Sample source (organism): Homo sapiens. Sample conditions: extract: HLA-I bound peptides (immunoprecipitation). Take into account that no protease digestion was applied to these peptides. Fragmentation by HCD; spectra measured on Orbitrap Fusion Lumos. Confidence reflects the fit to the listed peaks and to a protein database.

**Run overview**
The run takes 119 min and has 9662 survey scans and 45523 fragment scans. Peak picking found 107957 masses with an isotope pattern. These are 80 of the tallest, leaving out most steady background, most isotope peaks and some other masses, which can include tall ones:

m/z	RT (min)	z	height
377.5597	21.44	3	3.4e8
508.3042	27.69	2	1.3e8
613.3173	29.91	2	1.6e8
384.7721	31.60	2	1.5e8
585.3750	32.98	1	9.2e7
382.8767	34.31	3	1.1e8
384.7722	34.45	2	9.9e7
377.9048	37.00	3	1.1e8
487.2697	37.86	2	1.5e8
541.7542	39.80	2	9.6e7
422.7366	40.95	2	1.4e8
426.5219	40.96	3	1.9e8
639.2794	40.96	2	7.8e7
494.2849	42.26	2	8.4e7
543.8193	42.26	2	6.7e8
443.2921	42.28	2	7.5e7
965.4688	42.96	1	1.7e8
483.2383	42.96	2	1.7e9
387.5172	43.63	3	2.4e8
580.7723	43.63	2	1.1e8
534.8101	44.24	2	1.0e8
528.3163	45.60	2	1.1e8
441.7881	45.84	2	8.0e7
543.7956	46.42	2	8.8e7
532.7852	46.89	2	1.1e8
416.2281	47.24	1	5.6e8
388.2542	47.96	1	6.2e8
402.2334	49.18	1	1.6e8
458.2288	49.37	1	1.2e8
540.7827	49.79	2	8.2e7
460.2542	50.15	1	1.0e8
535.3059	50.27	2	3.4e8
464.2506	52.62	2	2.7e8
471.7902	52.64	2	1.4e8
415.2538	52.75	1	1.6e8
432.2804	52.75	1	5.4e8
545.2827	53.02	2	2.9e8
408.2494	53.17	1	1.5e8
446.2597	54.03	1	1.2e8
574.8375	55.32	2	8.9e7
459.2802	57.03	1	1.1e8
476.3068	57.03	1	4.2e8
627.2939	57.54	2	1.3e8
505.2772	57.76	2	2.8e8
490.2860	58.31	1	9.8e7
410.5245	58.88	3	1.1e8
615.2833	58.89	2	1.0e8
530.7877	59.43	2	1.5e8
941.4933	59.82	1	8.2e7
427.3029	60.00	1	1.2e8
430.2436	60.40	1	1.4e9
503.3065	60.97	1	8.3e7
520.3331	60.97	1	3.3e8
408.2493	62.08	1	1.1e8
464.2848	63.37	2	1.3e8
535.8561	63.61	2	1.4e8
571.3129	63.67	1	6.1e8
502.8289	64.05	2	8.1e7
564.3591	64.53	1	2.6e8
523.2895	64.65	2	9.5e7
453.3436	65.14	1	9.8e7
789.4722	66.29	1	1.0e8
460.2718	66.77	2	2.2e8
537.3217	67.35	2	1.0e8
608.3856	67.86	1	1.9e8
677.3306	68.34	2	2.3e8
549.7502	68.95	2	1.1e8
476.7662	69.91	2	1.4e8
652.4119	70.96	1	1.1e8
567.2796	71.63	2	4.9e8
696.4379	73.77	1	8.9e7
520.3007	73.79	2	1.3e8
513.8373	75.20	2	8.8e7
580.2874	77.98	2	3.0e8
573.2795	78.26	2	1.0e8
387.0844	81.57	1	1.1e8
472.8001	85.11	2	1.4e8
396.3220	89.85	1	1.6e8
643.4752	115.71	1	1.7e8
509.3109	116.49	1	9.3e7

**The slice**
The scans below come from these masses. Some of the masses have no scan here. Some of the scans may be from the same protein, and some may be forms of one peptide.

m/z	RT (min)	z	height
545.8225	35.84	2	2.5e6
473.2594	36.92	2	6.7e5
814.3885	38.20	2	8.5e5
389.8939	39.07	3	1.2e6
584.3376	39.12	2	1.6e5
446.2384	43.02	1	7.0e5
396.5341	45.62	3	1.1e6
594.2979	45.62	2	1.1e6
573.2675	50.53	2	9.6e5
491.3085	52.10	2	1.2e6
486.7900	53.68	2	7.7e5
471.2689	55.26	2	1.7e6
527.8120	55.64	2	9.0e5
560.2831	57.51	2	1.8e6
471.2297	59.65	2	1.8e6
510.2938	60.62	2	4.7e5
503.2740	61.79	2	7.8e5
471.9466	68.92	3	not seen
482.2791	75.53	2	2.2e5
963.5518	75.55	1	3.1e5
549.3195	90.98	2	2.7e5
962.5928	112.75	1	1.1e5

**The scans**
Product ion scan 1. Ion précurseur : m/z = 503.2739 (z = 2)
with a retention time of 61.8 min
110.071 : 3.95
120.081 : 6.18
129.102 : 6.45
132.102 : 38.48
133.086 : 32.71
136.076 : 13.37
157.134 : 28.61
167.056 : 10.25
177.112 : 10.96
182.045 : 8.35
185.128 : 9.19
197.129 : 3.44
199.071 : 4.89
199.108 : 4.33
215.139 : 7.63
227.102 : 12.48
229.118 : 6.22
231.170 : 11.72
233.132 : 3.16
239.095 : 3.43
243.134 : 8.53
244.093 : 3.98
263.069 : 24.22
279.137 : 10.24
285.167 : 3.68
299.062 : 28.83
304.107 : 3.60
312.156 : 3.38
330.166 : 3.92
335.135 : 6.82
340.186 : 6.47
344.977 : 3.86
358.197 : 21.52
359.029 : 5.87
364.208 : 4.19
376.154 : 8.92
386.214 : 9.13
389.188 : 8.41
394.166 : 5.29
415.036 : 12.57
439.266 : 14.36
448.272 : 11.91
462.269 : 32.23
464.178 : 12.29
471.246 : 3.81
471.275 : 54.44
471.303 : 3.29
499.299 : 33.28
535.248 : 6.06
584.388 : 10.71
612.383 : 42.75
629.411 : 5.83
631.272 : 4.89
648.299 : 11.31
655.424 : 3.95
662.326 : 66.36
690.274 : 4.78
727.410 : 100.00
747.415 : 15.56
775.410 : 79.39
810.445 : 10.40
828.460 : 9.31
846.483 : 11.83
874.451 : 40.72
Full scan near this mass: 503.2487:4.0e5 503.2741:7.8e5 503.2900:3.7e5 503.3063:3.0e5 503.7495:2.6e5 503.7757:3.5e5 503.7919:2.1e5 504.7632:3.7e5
Top candidate: RQTLLDM[Oxidation]I
Estimated confidence: 99%
From: Cullin-3 (CUL3, Q13618)
Fragment ions: 132.102 y1; 279.137 y2; 394.166 y3; 285.167 b2; 386.214 b3; 499.299 b4; 612.383 b5; 727.410 b6; 364.208 b6++; 874.451 b7; 215.139 y2-CH4SO; 330.166 y3-CH4SO; 376.154 y3-H2O; 810.445 b7-CH4SO; 471.303 a4; 584.388 a5; 471.275 parent-CH4SO++

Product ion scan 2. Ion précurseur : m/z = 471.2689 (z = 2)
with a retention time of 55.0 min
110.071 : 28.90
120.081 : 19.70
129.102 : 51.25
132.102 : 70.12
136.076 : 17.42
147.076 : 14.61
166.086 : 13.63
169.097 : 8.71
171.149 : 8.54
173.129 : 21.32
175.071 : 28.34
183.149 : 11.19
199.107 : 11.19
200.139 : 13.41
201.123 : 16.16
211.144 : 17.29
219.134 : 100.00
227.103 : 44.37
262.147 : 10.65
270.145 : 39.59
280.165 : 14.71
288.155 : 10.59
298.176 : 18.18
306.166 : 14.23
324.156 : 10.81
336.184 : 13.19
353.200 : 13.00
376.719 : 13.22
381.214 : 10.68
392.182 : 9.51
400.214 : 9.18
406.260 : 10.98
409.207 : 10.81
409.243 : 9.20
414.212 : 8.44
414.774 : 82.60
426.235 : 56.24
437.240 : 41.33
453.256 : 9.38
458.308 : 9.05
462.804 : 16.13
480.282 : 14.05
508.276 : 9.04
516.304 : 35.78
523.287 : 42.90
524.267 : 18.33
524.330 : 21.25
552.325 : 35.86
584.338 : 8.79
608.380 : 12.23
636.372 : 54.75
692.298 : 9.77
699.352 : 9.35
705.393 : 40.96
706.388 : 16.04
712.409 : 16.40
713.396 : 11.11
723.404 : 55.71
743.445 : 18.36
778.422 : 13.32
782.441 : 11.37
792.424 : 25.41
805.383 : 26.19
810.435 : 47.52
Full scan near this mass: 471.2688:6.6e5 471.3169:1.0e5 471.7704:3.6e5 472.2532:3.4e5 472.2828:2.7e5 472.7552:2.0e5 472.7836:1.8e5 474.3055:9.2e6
Top candidate: KAPEPLSSL
Estimated confidence: 99%
From: CCR4-NOT transcription complex subunit 3 (CNOT3, O75175)
Fragment ions: 132.102 y1; 219.134 y2; 306.166 y3; 516.304 y5; 200.139 b2; 426.235 b4; 523.287 b5; 262.147 b5++; 636.372 b6; 723.404 b7; 810.435 b8; 201.123 y2-H2O; 288.155 y3-H2O; 280.165 b3-NH3; 409.207 b4-NH3; 705.393 b7-H2O; 353.200 b7-H2O++; 792.424 b8-H2O; 608.380 a6; 782.441 a8; 147.076 int(SS-CO); 169.097 int(AP); 175.071 int(SS); 183.149 int(PL-CO); 199.107 int(PE-CO); 211.144 int(PL); 227.103 int(PE); 298.176 int(PLS); 324.156 int(PEP); 437.240 int(PEPL)

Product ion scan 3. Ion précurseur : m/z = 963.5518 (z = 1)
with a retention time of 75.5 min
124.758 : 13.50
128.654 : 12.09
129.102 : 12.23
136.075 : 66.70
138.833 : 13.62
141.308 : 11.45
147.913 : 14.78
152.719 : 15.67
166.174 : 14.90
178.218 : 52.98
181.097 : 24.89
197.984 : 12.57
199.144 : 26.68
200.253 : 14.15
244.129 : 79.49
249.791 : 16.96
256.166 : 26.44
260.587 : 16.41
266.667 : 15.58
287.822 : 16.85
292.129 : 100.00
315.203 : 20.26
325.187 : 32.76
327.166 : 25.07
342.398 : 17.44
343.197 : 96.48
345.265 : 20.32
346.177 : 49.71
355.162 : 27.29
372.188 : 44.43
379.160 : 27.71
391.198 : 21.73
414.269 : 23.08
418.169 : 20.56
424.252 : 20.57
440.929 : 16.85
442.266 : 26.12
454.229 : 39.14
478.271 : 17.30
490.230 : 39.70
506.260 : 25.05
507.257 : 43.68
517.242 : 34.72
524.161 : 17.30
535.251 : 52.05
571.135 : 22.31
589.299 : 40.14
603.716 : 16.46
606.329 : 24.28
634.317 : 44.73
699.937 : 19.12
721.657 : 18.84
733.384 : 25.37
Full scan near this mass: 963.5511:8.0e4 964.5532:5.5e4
Top candidate: YQSGVVVLV
Estimated confidence: 98%
From: Succinate dehydrogenase cytochrome b560 subunit, mitochondrial (SDHC, Q99643)
Fragment ions: 292.129 b2; 379.160 b3; 535.251 b5; 634.317 b6; 733.384 b7; 418.169 b4-H2O; 517.242 b5-H2O; 507.257 a5; 244.129 int(SGV); 256.166 int(GVV); 343.197 int(SGVV); 372.188 int(QSGV); 136.075 Imm-Y

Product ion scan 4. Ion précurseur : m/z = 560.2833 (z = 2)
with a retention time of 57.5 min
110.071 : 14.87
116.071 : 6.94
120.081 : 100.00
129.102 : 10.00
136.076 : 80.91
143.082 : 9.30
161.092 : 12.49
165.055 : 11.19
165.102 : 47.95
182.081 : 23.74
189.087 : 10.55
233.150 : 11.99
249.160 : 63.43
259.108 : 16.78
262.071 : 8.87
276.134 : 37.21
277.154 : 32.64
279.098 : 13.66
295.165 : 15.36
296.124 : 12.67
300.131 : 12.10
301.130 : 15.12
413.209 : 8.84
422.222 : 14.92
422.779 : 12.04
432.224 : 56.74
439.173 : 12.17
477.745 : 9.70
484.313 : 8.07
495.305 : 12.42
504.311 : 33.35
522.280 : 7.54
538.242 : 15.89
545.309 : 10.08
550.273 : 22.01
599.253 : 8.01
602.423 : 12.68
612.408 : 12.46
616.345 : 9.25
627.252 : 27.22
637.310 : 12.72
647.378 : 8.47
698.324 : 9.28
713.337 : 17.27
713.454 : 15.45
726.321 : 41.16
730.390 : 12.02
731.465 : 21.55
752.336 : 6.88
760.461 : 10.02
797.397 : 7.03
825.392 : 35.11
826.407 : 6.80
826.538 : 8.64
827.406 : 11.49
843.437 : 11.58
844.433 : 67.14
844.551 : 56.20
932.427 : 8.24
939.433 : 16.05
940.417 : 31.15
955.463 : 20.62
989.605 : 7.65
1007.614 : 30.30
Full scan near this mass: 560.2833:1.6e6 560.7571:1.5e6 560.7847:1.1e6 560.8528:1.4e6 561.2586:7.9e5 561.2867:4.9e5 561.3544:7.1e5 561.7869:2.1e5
Top candidate: FQNNAIHYI
Estimated confidence: 99%
From: CD180 antigen (CD180, Q99467)
Fragment ions: 295.165 y2; 432.224 y3; 545.309 y4; 616.345 y5; 730.390 y6; 844.433 y7; 276.134 b2; 827.406 y7-NH3; 955.463 y8-NH3; 259.108 b2-NH3; 300.131 int(NNA); 110.071 Imm-H; 120.081 Imm-F; 136.076 Imm-Y
Probably co-isolated: IYLEKLKTI, charge 2, m/z 560.85; its peaks: 233.150 y2; 277.154 b2; 602.423 y5; 647.378 b5; 731.465 y6; 760.461 b6; 844.551 y7; 989.605 b8; 1007.614 y8

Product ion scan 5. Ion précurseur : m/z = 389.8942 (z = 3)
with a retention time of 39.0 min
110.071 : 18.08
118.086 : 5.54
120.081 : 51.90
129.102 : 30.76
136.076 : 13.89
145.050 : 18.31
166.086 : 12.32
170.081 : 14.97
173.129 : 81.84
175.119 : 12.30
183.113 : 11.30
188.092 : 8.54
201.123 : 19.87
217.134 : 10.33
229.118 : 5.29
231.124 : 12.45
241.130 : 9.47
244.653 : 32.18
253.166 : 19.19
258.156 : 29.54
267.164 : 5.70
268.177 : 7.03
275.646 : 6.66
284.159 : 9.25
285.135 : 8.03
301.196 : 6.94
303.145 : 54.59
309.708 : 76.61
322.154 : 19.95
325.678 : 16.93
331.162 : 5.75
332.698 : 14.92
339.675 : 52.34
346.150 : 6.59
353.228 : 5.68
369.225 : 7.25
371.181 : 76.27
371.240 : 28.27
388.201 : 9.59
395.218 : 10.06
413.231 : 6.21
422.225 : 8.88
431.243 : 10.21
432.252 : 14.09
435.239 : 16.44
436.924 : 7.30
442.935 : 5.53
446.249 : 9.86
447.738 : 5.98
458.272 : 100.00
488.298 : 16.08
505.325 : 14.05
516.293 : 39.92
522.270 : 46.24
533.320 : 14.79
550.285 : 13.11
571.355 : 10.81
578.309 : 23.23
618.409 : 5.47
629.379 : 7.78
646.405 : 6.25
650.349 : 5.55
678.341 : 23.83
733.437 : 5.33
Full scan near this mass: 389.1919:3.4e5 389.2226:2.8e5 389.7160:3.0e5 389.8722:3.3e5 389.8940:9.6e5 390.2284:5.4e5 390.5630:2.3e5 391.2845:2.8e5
Top candidate: KRTFLSIM[Oxidation]R
Estimated confidence: 99%
From: ATP-binding cassette sub-family G member 1 (ABCG1, P45844)
Fragment ions: 175.119 y1; 322.154 y2; 435.239 y3; 522.270 y4; 533.320 b4; 267.164 b4++; 646.405 b5; 733.437 b6; 371.240 y3-CH4SO; 458.272 y4-CH4SO; 571.355 y5-CH4SO; 268.177 b2-NH3; 369.225 b3-NH3; 516.293 b4-NH3; 258.156 b4-H2O++; 629.379 b5-NH3; 505.325 a4; 618.409 a5; 120.081 Imm-F

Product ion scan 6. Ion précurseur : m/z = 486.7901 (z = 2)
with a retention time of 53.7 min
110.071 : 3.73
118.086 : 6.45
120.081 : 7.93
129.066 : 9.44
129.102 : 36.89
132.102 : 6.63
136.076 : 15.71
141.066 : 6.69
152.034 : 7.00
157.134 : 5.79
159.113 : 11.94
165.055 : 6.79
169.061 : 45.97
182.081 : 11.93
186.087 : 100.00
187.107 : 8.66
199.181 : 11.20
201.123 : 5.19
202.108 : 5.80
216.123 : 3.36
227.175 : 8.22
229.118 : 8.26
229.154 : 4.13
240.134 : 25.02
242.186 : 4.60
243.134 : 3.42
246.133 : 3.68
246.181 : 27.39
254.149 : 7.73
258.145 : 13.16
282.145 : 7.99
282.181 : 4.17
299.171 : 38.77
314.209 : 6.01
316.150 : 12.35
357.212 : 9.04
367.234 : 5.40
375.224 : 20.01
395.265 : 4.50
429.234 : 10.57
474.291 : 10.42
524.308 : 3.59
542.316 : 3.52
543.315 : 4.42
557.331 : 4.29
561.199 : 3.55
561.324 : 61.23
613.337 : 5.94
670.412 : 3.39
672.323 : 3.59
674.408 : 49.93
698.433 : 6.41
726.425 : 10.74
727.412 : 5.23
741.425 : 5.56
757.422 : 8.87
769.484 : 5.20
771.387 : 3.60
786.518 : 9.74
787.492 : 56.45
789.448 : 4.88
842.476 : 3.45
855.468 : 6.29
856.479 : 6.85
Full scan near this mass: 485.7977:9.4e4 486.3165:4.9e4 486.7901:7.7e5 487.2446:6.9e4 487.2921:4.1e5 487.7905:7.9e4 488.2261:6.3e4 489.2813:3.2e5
Top candidate: GQLISVEKV
Estimated confidence: 99%
From: SAFB-like transcription modulator (SLTM, Q9NWH9)
Fragment ions: 118.086 y1; 246.181 y2; 375.224 y3; 474.291 y4; 561.324 y5; 674.408 y6; 787.492 y7; 186.087 b2; 299.171 b3; 229.154 y2-NH3; 357.212 y3-H2O; 543.315 y5-H2O; 769.484 y7-H2O; 169.061 b2-NH3; 282.145 b3-NH3; 159.113 int(SV-CO); 187.107 int(SV); 199.181 int(LI-CO); 201.123 int(IS); 227.175 int(LI); 229.118 int(VE); 240.134 int(EK-H2O); 258.145 int(EK); 314.209 int(LIS); 316.150 int(SVE); 429.234 int(ISVE)

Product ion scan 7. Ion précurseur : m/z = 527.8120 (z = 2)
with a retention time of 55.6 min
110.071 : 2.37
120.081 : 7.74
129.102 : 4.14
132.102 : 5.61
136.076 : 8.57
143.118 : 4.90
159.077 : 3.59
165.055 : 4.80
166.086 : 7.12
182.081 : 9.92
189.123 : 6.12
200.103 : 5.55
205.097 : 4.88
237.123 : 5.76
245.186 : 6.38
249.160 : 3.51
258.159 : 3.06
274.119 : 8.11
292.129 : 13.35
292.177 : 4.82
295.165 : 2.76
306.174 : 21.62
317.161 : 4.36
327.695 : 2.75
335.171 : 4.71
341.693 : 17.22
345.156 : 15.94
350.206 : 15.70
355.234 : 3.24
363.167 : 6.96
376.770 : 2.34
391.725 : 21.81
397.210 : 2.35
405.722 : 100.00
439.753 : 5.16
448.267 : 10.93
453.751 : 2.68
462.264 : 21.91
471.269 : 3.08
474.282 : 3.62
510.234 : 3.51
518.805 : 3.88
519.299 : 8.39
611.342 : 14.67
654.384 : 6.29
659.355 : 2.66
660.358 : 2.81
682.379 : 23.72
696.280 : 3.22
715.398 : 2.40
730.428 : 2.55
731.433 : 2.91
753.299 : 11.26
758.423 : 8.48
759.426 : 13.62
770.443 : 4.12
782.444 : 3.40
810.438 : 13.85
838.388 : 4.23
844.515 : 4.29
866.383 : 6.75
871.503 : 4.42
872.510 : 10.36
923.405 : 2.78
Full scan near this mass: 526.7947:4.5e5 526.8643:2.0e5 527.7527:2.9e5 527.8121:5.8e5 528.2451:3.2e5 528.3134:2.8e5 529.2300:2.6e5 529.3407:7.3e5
Top candidate: RLFGHAQLI
Estimated confidence: 99%
From: Transmembrane protein 9B (TMEM9B, Q9NQ34)
Fragment ions: 132.102 y1; 245.186 y2; 474.282 b4; 611.342 b5; 306.174 b5++; 682.379 b6; 341.693 b6++; 810.438 b7; 405.722 b7++; 462.264 b8++; 355.234 y3-H2O; 397.210 b7-NH3++; 453.751 b8-NH3++; 654.384 a6; 782.444 a7; 518.805 parent-H2O++; 519.299 parent-NH3++; 200.103 int(AQ); 205.097 int(FG); 110.071 Imm-H; 120.081 Imm-F

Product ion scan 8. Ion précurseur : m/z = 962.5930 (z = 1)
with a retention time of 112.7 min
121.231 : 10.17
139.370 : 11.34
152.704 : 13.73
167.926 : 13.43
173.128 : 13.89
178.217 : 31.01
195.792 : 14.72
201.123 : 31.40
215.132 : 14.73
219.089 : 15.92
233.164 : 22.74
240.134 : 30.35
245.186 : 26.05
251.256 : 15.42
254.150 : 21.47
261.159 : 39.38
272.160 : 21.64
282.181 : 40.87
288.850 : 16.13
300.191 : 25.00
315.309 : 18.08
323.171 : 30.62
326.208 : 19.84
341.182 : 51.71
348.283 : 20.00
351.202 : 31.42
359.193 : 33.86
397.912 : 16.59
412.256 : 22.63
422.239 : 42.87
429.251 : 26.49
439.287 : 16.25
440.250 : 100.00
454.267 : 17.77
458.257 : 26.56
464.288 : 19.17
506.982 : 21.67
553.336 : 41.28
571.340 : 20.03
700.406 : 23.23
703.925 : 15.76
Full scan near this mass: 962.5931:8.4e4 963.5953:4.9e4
Top candidate: SLASVIFLL
Estimated confidence: 99%
From: 7-dehydrocholesterol reductase (DHCR7, Q9UBM7)
Fragment ions: 245.186 y2; 201.123 b2; 272.160 b3; 359.193 b4; 458.257 b5; 571.340 b6; 341.182 b4-H2O; 440.250 b5-H2O; 553.336 b6-H2O; 700.406 b7-H2O; 173.128 a2; 282.181 int(SVI-H2O); 300.191 int(SVI)

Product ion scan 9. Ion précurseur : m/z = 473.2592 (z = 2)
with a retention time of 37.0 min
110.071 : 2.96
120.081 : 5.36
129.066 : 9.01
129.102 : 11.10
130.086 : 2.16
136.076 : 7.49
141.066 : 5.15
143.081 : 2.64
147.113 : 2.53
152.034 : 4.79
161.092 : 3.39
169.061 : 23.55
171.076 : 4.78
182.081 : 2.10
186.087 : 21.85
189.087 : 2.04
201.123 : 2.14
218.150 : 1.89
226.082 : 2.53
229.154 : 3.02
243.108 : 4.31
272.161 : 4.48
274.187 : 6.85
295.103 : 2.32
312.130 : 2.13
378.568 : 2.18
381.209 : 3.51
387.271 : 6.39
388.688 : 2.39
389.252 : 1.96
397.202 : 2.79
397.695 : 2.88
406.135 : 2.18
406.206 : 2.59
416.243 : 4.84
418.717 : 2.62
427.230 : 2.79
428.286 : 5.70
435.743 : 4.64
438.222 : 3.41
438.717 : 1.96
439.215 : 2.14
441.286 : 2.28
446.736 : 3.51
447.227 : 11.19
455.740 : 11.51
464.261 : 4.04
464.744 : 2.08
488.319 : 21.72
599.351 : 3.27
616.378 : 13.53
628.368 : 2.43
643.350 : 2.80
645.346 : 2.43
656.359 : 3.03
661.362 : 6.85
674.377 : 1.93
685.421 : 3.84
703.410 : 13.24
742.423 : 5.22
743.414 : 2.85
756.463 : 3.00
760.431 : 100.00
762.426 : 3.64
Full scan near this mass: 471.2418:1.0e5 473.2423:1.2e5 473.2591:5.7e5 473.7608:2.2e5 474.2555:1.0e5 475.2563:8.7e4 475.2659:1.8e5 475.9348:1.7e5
Top candidate: GQGSQTLRV
Estimated confidence: 99%
From: Proton-coupled zinc antiporter SLC30A9, mitochondrial (SLC30A9, Q6PML9)
Fragment ions: 274.187 y2; 387.271 y3; 488.319 y4; 616.378 y5; 703.410 y6; 760.431 y7; 186.087 b2; 243.108 b3; 599.351 y5-NH3; 742.423 y7-H2O; 435.743 y8-H2O++; 169.061 b2-NH3; 226.082 b3-NH3; 312.130 b4-H2O; 406.206 b8-NH3++; 464.744 parent-NH3++

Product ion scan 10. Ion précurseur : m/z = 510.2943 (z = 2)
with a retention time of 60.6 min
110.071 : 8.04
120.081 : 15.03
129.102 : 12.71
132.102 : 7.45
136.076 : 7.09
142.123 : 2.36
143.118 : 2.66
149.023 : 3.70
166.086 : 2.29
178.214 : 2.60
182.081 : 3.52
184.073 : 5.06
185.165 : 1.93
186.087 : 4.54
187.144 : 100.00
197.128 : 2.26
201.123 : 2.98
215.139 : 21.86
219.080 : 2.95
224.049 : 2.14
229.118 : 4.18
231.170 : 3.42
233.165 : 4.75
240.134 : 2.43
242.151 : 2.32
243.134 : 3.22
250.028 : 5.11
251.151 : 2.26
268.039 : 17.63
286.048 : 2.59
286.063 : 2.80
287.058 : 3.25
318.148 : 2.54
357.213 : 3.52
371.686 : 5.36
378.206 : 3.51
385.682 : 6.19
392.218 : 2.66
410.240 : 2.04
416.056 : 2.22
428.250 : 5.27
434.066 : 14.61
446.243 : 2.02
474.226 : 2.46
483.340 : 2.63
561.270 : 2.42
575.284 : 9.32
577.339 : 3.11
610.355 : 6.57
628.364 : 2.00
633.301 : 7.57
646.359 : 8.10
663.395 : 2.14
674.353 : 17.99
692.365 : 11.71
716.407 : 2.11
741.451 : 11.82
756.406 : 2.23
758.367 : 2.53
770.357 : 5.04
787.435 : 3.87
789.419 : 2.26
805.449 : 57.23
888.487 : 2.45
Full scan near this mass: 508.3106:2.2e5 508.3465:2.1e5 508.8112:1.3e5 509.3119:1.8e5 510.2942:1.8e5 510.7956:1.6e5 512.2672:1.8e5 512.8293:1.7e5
Top candidate: TILDKAM[Oxidation]VL
Estimated confidence: 99%
From: Cullin-3 (CUL3, Q13618)
Fragment ions: 132.102 y1; 231.170 y2; 378.206 y3; 577.339 y5; 692.365 y6; 805.449 y7; 215.139 b2; 789.419 b7; 888.487 b8; 628.364 y6-CH4SO; 674.353 y6-H2O; 741.451 y7-CH4SO; 787.435 y7-H2O; 197.128 b2-H2O; 187.144 a2; 201.123 int(LD-CO); 219.080 int(AM[Oxidation]); 229.118 int(LD); 318.148 int(AM[Oxidation]V); 357.213 int(LDK); 428.250 int(LDKA); 446.243 int(KAM[Oxidation]V)

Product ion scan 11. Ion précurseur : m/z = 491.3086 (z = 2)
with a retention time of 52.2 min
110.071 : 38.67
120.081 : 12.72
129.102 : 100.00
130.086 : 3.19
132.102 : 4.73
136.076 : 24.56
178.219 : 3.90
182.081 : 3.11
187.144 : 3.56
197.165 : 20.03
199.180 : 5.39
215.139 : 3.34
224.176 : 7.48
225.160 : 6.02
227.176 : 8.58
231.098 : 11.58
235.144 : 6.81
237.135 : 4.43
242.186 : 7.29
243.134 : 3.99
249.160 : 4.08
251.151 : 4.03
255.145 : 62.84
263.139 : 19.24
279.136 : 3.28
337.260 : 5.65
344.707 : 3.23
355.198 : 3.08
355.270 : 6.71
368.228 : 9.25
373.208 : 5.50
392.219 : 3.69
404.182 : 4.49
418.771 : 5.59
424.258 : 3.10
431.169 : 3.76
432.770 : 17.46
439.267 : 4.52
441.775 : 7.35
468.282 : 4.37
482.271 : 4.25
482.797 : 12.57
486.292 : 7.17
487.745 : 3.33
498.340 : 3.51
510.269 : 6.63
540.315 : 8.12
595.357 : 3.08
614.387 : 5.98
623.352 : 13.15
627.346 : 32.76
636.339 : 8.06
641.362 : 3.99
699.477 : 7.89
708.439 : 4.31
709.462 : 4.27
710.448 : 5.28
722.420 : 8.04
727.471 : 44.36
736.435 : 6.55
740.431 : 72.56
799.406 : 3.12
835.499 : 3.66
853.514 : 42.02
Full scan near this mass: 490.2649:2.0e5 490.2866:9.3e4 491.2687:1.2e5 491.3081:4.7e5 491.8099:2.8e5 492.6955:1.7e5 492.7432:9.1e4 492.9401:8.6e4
Top candidate: KLLSTALHV
Estimated confidence: 99%
From: Ankyrin repeat domain-containing protein 1 (ANKRD1, Q15327)
Fragment ions: 255.145 y2; 368.228 y3; 439.267 y4; 540.315 y5; 627.346 y6; 740.431 y7; 853.514 y8; 242.186 b2; 355.270 b3; 614.387 b6; 727.471 b7; 432.770 b8++; 237.135 y2-H2O; 722.420 y7-H2O; 835.499 y8-H2O; 224.176 b2-H2O; 225.160 b2-NH3; 337.260 b3-H2O; 709.462 b7-H2O; 710.448 b7-NH3; 424.258 b8-NH3++; 699.477 a7; 482.797 parent-NH3++; 199.180 int(LL-CO); 227.176 int(LL); 251.151 int(LH); 373.208 int(LSTA); 110.071 Imm-H

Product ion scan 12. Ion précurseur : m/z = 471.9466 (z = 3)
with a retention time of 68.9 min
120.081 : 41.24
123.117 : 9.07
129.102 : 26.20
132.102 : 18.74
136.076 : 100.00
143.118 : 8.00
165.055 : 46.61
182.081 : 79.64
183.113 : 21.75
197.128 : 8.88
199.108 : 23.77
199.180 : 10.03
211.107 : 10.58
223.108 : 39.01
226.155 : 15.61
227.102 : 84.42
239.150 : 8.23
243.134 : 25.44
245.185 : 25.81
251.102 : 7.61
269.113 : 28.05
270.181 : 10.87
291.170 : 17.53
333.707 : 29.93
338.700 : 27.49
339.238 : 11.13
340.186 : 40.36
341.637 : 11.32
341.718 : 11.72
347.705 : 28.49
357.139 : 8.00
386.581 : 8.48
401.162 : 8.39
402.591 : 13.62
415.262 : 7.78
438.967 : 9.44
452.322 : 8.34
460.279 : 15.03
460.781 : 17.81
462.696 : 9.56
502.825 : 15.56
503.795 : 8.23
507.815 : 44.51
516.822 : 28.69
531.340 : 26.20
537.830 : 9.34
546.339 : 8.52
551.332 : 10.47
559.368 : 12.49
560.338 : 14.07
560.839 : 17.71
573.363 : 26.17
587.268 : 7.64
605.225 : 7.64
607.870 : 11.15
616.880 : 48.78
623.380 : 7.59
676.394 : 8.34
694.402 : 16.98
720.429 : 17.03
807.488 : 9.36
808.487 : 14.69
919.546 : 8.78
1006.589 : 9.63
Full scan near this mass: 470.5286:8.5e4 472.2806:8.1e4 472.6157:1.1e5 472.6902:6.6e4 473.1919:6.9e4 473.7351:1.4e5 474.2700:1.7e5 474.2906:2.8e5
Top candidate: VRFKYPKLISY
Estimated confidence: 99%
From: Epoxide hydrolase 1 (EPHX1, P07099)
Fragment ions: 182.081 y1; 269.113 y2; 623.380 y5; 720.429 y6; 531.340 b4; 694.402 b5; 347.705 b5++; 919.546 b7; 460.279 b7++; 516.822 b8++; 573.363 b9++; 616.880 b10++; 251.102 y2-H2O; 239.150 b2-NH3; 120.081 b2-NH3++; 676.394 b5-H2O; 338.700 b5-H2O++; 507.815 b8-H2O++; 607.870 b10-H2O++; 226.155 int(PK); 339.238 int(PKL); 452.322 int(PKLI); 136.076 Imm-Y

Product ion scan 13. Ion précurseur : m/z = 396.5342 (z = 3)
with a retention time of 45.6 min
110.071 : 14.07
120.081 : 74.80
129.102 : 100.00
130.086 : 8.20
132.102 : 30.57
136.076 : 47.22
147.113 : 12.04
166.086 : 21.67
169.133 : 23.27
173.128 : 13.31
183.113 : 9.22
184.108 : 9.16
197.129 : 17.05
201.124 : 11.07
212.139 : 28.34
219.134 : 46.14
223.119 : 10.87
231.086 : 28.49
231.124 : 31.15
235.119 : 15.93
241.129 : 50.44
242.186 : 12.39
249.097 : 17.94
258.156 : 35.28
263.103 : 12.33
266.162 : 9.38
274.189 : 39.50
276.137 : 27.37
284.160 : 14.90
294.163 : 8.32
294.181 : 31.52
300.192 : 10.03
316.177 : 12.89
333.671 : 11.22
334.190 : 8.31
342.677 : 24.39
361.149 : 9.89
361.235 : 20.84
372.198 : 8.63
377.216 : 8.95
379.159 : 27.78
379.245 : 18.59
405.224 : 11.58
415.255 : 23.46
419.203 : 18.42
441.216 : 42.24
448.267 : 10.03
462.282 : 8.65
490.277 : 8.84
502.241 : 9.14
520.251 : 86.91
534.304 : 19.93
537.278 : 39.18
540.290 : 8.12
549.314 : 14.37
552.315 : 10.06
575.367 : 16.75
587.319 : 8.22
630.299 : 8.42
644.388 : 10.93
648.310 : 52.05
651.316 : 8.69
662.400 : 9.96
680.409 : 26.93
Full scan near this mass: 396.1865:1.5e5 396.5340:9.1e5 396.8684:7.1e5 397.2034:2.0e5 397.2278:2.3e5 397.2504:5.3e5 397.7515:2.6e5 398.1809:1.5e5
Top candidate: TRFDQVM[Oxidation]KF
Estimated confidence: 99%
From: GPN-loop GTPase 1 (GPN1, Q9HCN4)
Fragment ions: 166.086 y1; 294.181 y2; 441.216 y3; 540.290 y4; 258.156 b2; 405.224 b3; 520.251 b4; 648.310 b5; 377.216 y3-CH4SO; 651.316 y5-NH3; 241.129 b2-NH3; 502.241 b4-H2O; 630.299 b5-H2O; 419.203 int(RFD); 120.081 Imm-F

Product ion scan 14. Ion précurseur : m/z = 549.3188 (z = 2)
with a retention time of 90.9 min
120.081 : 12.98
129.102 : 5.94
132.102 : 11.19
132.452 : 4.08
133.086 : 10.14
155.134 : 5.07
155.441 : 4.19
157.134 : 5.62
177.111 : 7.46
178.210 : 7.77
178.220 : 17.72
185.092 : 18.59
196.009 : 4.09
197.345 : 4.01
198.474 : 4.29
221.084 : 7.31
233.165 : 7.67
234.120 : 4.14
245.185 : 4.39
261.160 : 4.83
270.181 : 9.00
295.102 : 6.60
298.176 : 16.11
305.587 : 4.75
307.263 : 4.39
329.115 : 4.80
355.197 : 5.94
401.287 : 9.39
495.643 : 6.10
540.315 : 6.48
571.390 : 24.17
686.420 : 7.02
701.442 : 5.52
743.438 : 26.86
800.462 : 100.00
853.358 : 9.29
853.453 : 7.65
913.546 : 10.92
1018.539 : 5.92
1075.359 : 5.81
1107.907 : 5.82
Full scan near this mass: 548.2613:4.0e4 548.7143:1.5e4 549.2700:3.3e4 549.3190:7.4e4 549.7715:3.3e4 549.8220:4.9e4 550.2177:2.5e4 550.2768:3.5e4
Top candidate: [Acetyl]-AALGGDGLRLL
Estimated confidence: 99%
From: CAAX prenyl protease 2 (RCE1, Q9Y256)
Fragment ions: 132.102 y1; 245.185 y2; 401.287 y3; 571.390 y5; 686.420 y6; 743.438 y7; 800.462 y8; 913.546 y9; 185.092 b2; 298.176 b3; 355.197 b4; 853.453 b9; 270.181 a3; 540.315 parent-H2O++

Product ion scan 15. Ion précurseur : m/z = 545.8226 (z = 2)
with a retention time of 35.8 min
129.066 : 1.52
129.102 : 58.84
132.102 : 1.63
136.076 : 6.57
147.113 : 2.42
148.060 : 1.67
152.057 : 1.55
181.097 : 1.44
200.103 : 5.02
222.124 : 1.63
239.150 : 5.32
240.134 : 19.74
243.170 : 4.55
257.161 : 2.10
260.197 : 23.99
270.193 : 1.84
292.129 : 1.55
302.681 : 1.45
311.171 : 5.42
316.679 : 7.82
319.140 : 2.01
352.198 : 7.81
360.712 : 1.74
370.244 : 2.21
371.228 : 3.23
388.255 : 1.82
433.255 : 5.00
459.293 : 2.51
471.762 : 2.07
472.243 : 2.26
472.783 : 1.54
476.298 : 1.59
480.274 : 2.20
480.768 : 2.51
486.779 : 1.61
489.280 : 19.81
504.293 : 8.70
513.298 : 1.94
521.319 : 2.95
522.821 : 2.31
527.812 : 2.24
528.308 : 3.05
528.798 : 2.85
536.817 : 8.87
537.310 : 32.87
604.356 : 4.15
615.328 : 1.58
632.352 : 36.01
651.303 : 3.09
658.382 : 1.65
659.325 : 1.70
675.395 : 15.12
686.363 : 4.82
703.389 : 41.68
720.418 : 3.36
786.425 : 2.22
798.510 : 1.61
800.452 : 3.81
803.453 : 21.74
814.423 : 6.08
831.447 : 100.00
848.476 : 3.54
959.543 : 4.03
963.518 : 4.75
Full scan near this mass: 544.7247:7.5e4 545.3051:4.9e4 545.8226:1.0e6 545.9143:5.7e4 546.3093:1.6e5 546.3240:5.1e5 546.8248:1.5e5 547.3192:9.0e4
Top candidate: RLYAQAQKL
Estimated confidence: 99%
From: Tight junction protein ZO-3 (TJP3, O95049)
Fragment ions: 132.102 y1; 260.197 y2; 388.255 y3; 459.293 y4; 658.382 y6; 270.193 b2; 433.255 b3; 504.293 b4; 632.352 b5; 316.679 b5++; 703.389 b6; 352.198 b6++; 831.447 b7; 959.543 b8; 480.274 b8++; 243.170 y2-NH3; 370.244 y3-H2O; 371.228 y3-NH3; 615.328 b5-NH3; 686.363 b6-NH3; 814.423 b7-NH3; 471.762 b8-NH3++; 476.298 a4; 604.356 a5; 675.395 a6; 803.453 a7; 536.817 parent-H2O++; 537.310 parent-NH3++; 200.103 int(AQ); 257.161 int(QK); 136.076 Imm-Y

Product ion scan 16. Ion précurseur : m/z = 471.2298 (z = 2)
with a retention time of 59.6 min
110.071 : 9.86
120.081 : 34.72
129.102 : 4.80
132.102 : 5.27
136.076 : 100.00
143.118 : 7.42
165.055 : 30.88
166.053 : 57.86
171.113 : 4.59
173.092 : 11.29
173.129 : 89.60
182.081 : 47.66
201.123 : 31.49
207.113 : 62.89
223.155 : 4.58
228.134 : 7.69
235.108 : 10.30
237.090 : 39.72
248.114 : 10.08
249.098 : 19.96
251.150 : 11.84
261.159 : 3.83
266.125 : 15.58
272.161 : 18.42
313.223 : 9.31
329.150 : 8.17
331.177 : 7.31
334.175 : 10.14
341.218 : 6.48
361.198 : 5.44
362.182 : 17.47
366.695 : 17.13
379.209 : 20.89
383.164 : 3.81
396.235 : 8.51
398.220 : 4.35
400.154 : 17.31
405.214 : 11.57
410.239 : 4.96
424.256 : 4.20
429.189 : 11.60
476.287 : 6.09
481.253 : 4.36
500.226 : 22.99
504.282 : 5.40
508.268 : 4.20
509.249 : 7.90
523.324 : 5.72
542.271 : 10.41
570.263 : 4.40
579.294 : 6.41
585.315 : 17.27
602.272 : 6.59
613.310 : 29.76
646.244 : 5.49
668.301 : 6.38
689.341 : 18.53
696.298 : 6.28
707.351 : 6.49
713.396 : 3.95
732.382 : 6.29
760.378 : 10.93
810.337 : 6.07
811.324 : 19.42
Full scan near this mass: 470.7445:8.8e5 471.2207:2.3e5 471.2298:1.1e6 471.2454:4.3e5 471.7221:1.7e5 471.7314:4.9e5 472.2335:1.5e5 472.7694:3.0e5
Top candidate: AYQHLFY
Estimated confidence: 80%
Alternatives: something else [20%]
Fragment ions: 182.081 y1; 329.150 y2; 579.294 y4; 707.351 y5; 235.108 b2; 500.226 b4; 613.310 b5; 760.378 b6; 207.113 a2; 585.315 a5; 732.382 a6; 379.209 int(QHL); 398.220 int(HLF); 429.189 int(YQH); 542.271 int(YQHL); 110.071 Imm-H; 120.081 Imm-F; 136.076 Imm-Y

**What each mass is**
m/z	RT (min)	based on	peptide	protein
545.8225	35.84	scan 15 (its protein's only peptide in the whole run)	RLYAQAQKL	TJP3 (rests on one peptide)
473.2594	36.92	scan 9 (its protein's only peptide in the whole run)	GQGSQTLRV	SLC30A9 (rests on one peptide)
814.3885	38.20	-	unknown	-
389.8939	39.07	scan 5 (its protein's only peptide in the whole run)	KRTFLSIM[Oxidation]R	ABCG1 (rests on one peptide)
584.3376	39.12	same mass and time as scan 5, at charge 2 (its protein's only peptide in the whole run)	KRTFLSIM[Oxidation]R	ABCG1 (rests on one peptide)
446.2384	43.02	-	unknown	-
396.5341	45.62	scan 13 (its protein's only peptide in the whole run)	TRFDQVM[Oxidation]KF	GPN1 (rests on one peptide)
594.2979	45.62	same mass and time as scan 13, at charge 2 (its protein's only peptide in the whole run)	TRFDQVM[Oxidation]KF	GPN1 (rests on one peptide)
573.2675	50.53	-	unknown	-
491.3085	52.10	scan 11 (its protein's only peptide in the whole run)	KLLSTALHV	ANKRD1 (rests on one peptide)
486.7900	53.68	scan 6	GQLISVEKV	SLTM
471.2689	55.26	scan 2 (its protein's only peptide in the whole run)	KAPEPLSSL	CNOT3 (rests on one peptide)
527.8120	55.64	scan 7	RLFGHAQLI	TMEM9B
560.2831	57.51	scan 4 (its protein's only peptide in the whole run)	FQNNAIHYI	CD180 (rests on one peptide)
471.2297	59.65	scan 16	AYQHLFY (uncertain)	-
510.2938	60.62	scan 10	TILDKAM[Oxidation]VL	CUL3
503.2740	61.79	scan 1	RQTLLDM[Oxidation]I	CUL3
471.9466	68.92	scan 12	VRFKYPKLISY	EPHX1
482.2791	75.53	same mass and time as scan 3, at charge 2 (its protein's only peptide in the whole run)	YQSGVVVLV	SDHC (rests on one peptide)
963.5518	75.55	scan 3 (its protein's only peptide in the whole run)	YQSGVVVLV	SDHC (rests on one peptide)
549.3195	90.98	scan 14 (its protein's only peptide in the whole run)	[Acetyl]-AALGGDGLRLL	RCE1 (rests on one peptide)
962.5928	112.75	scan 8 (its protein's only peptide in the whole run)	SLASVIFLL	DHCR7 (rests on one peptide)

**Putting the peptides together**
- Scans 1 and 10: 2 peptides of Cullin-3 (CUL3, Q13618). These scans cover residues 162-169 and 410-418 of its 768 residues.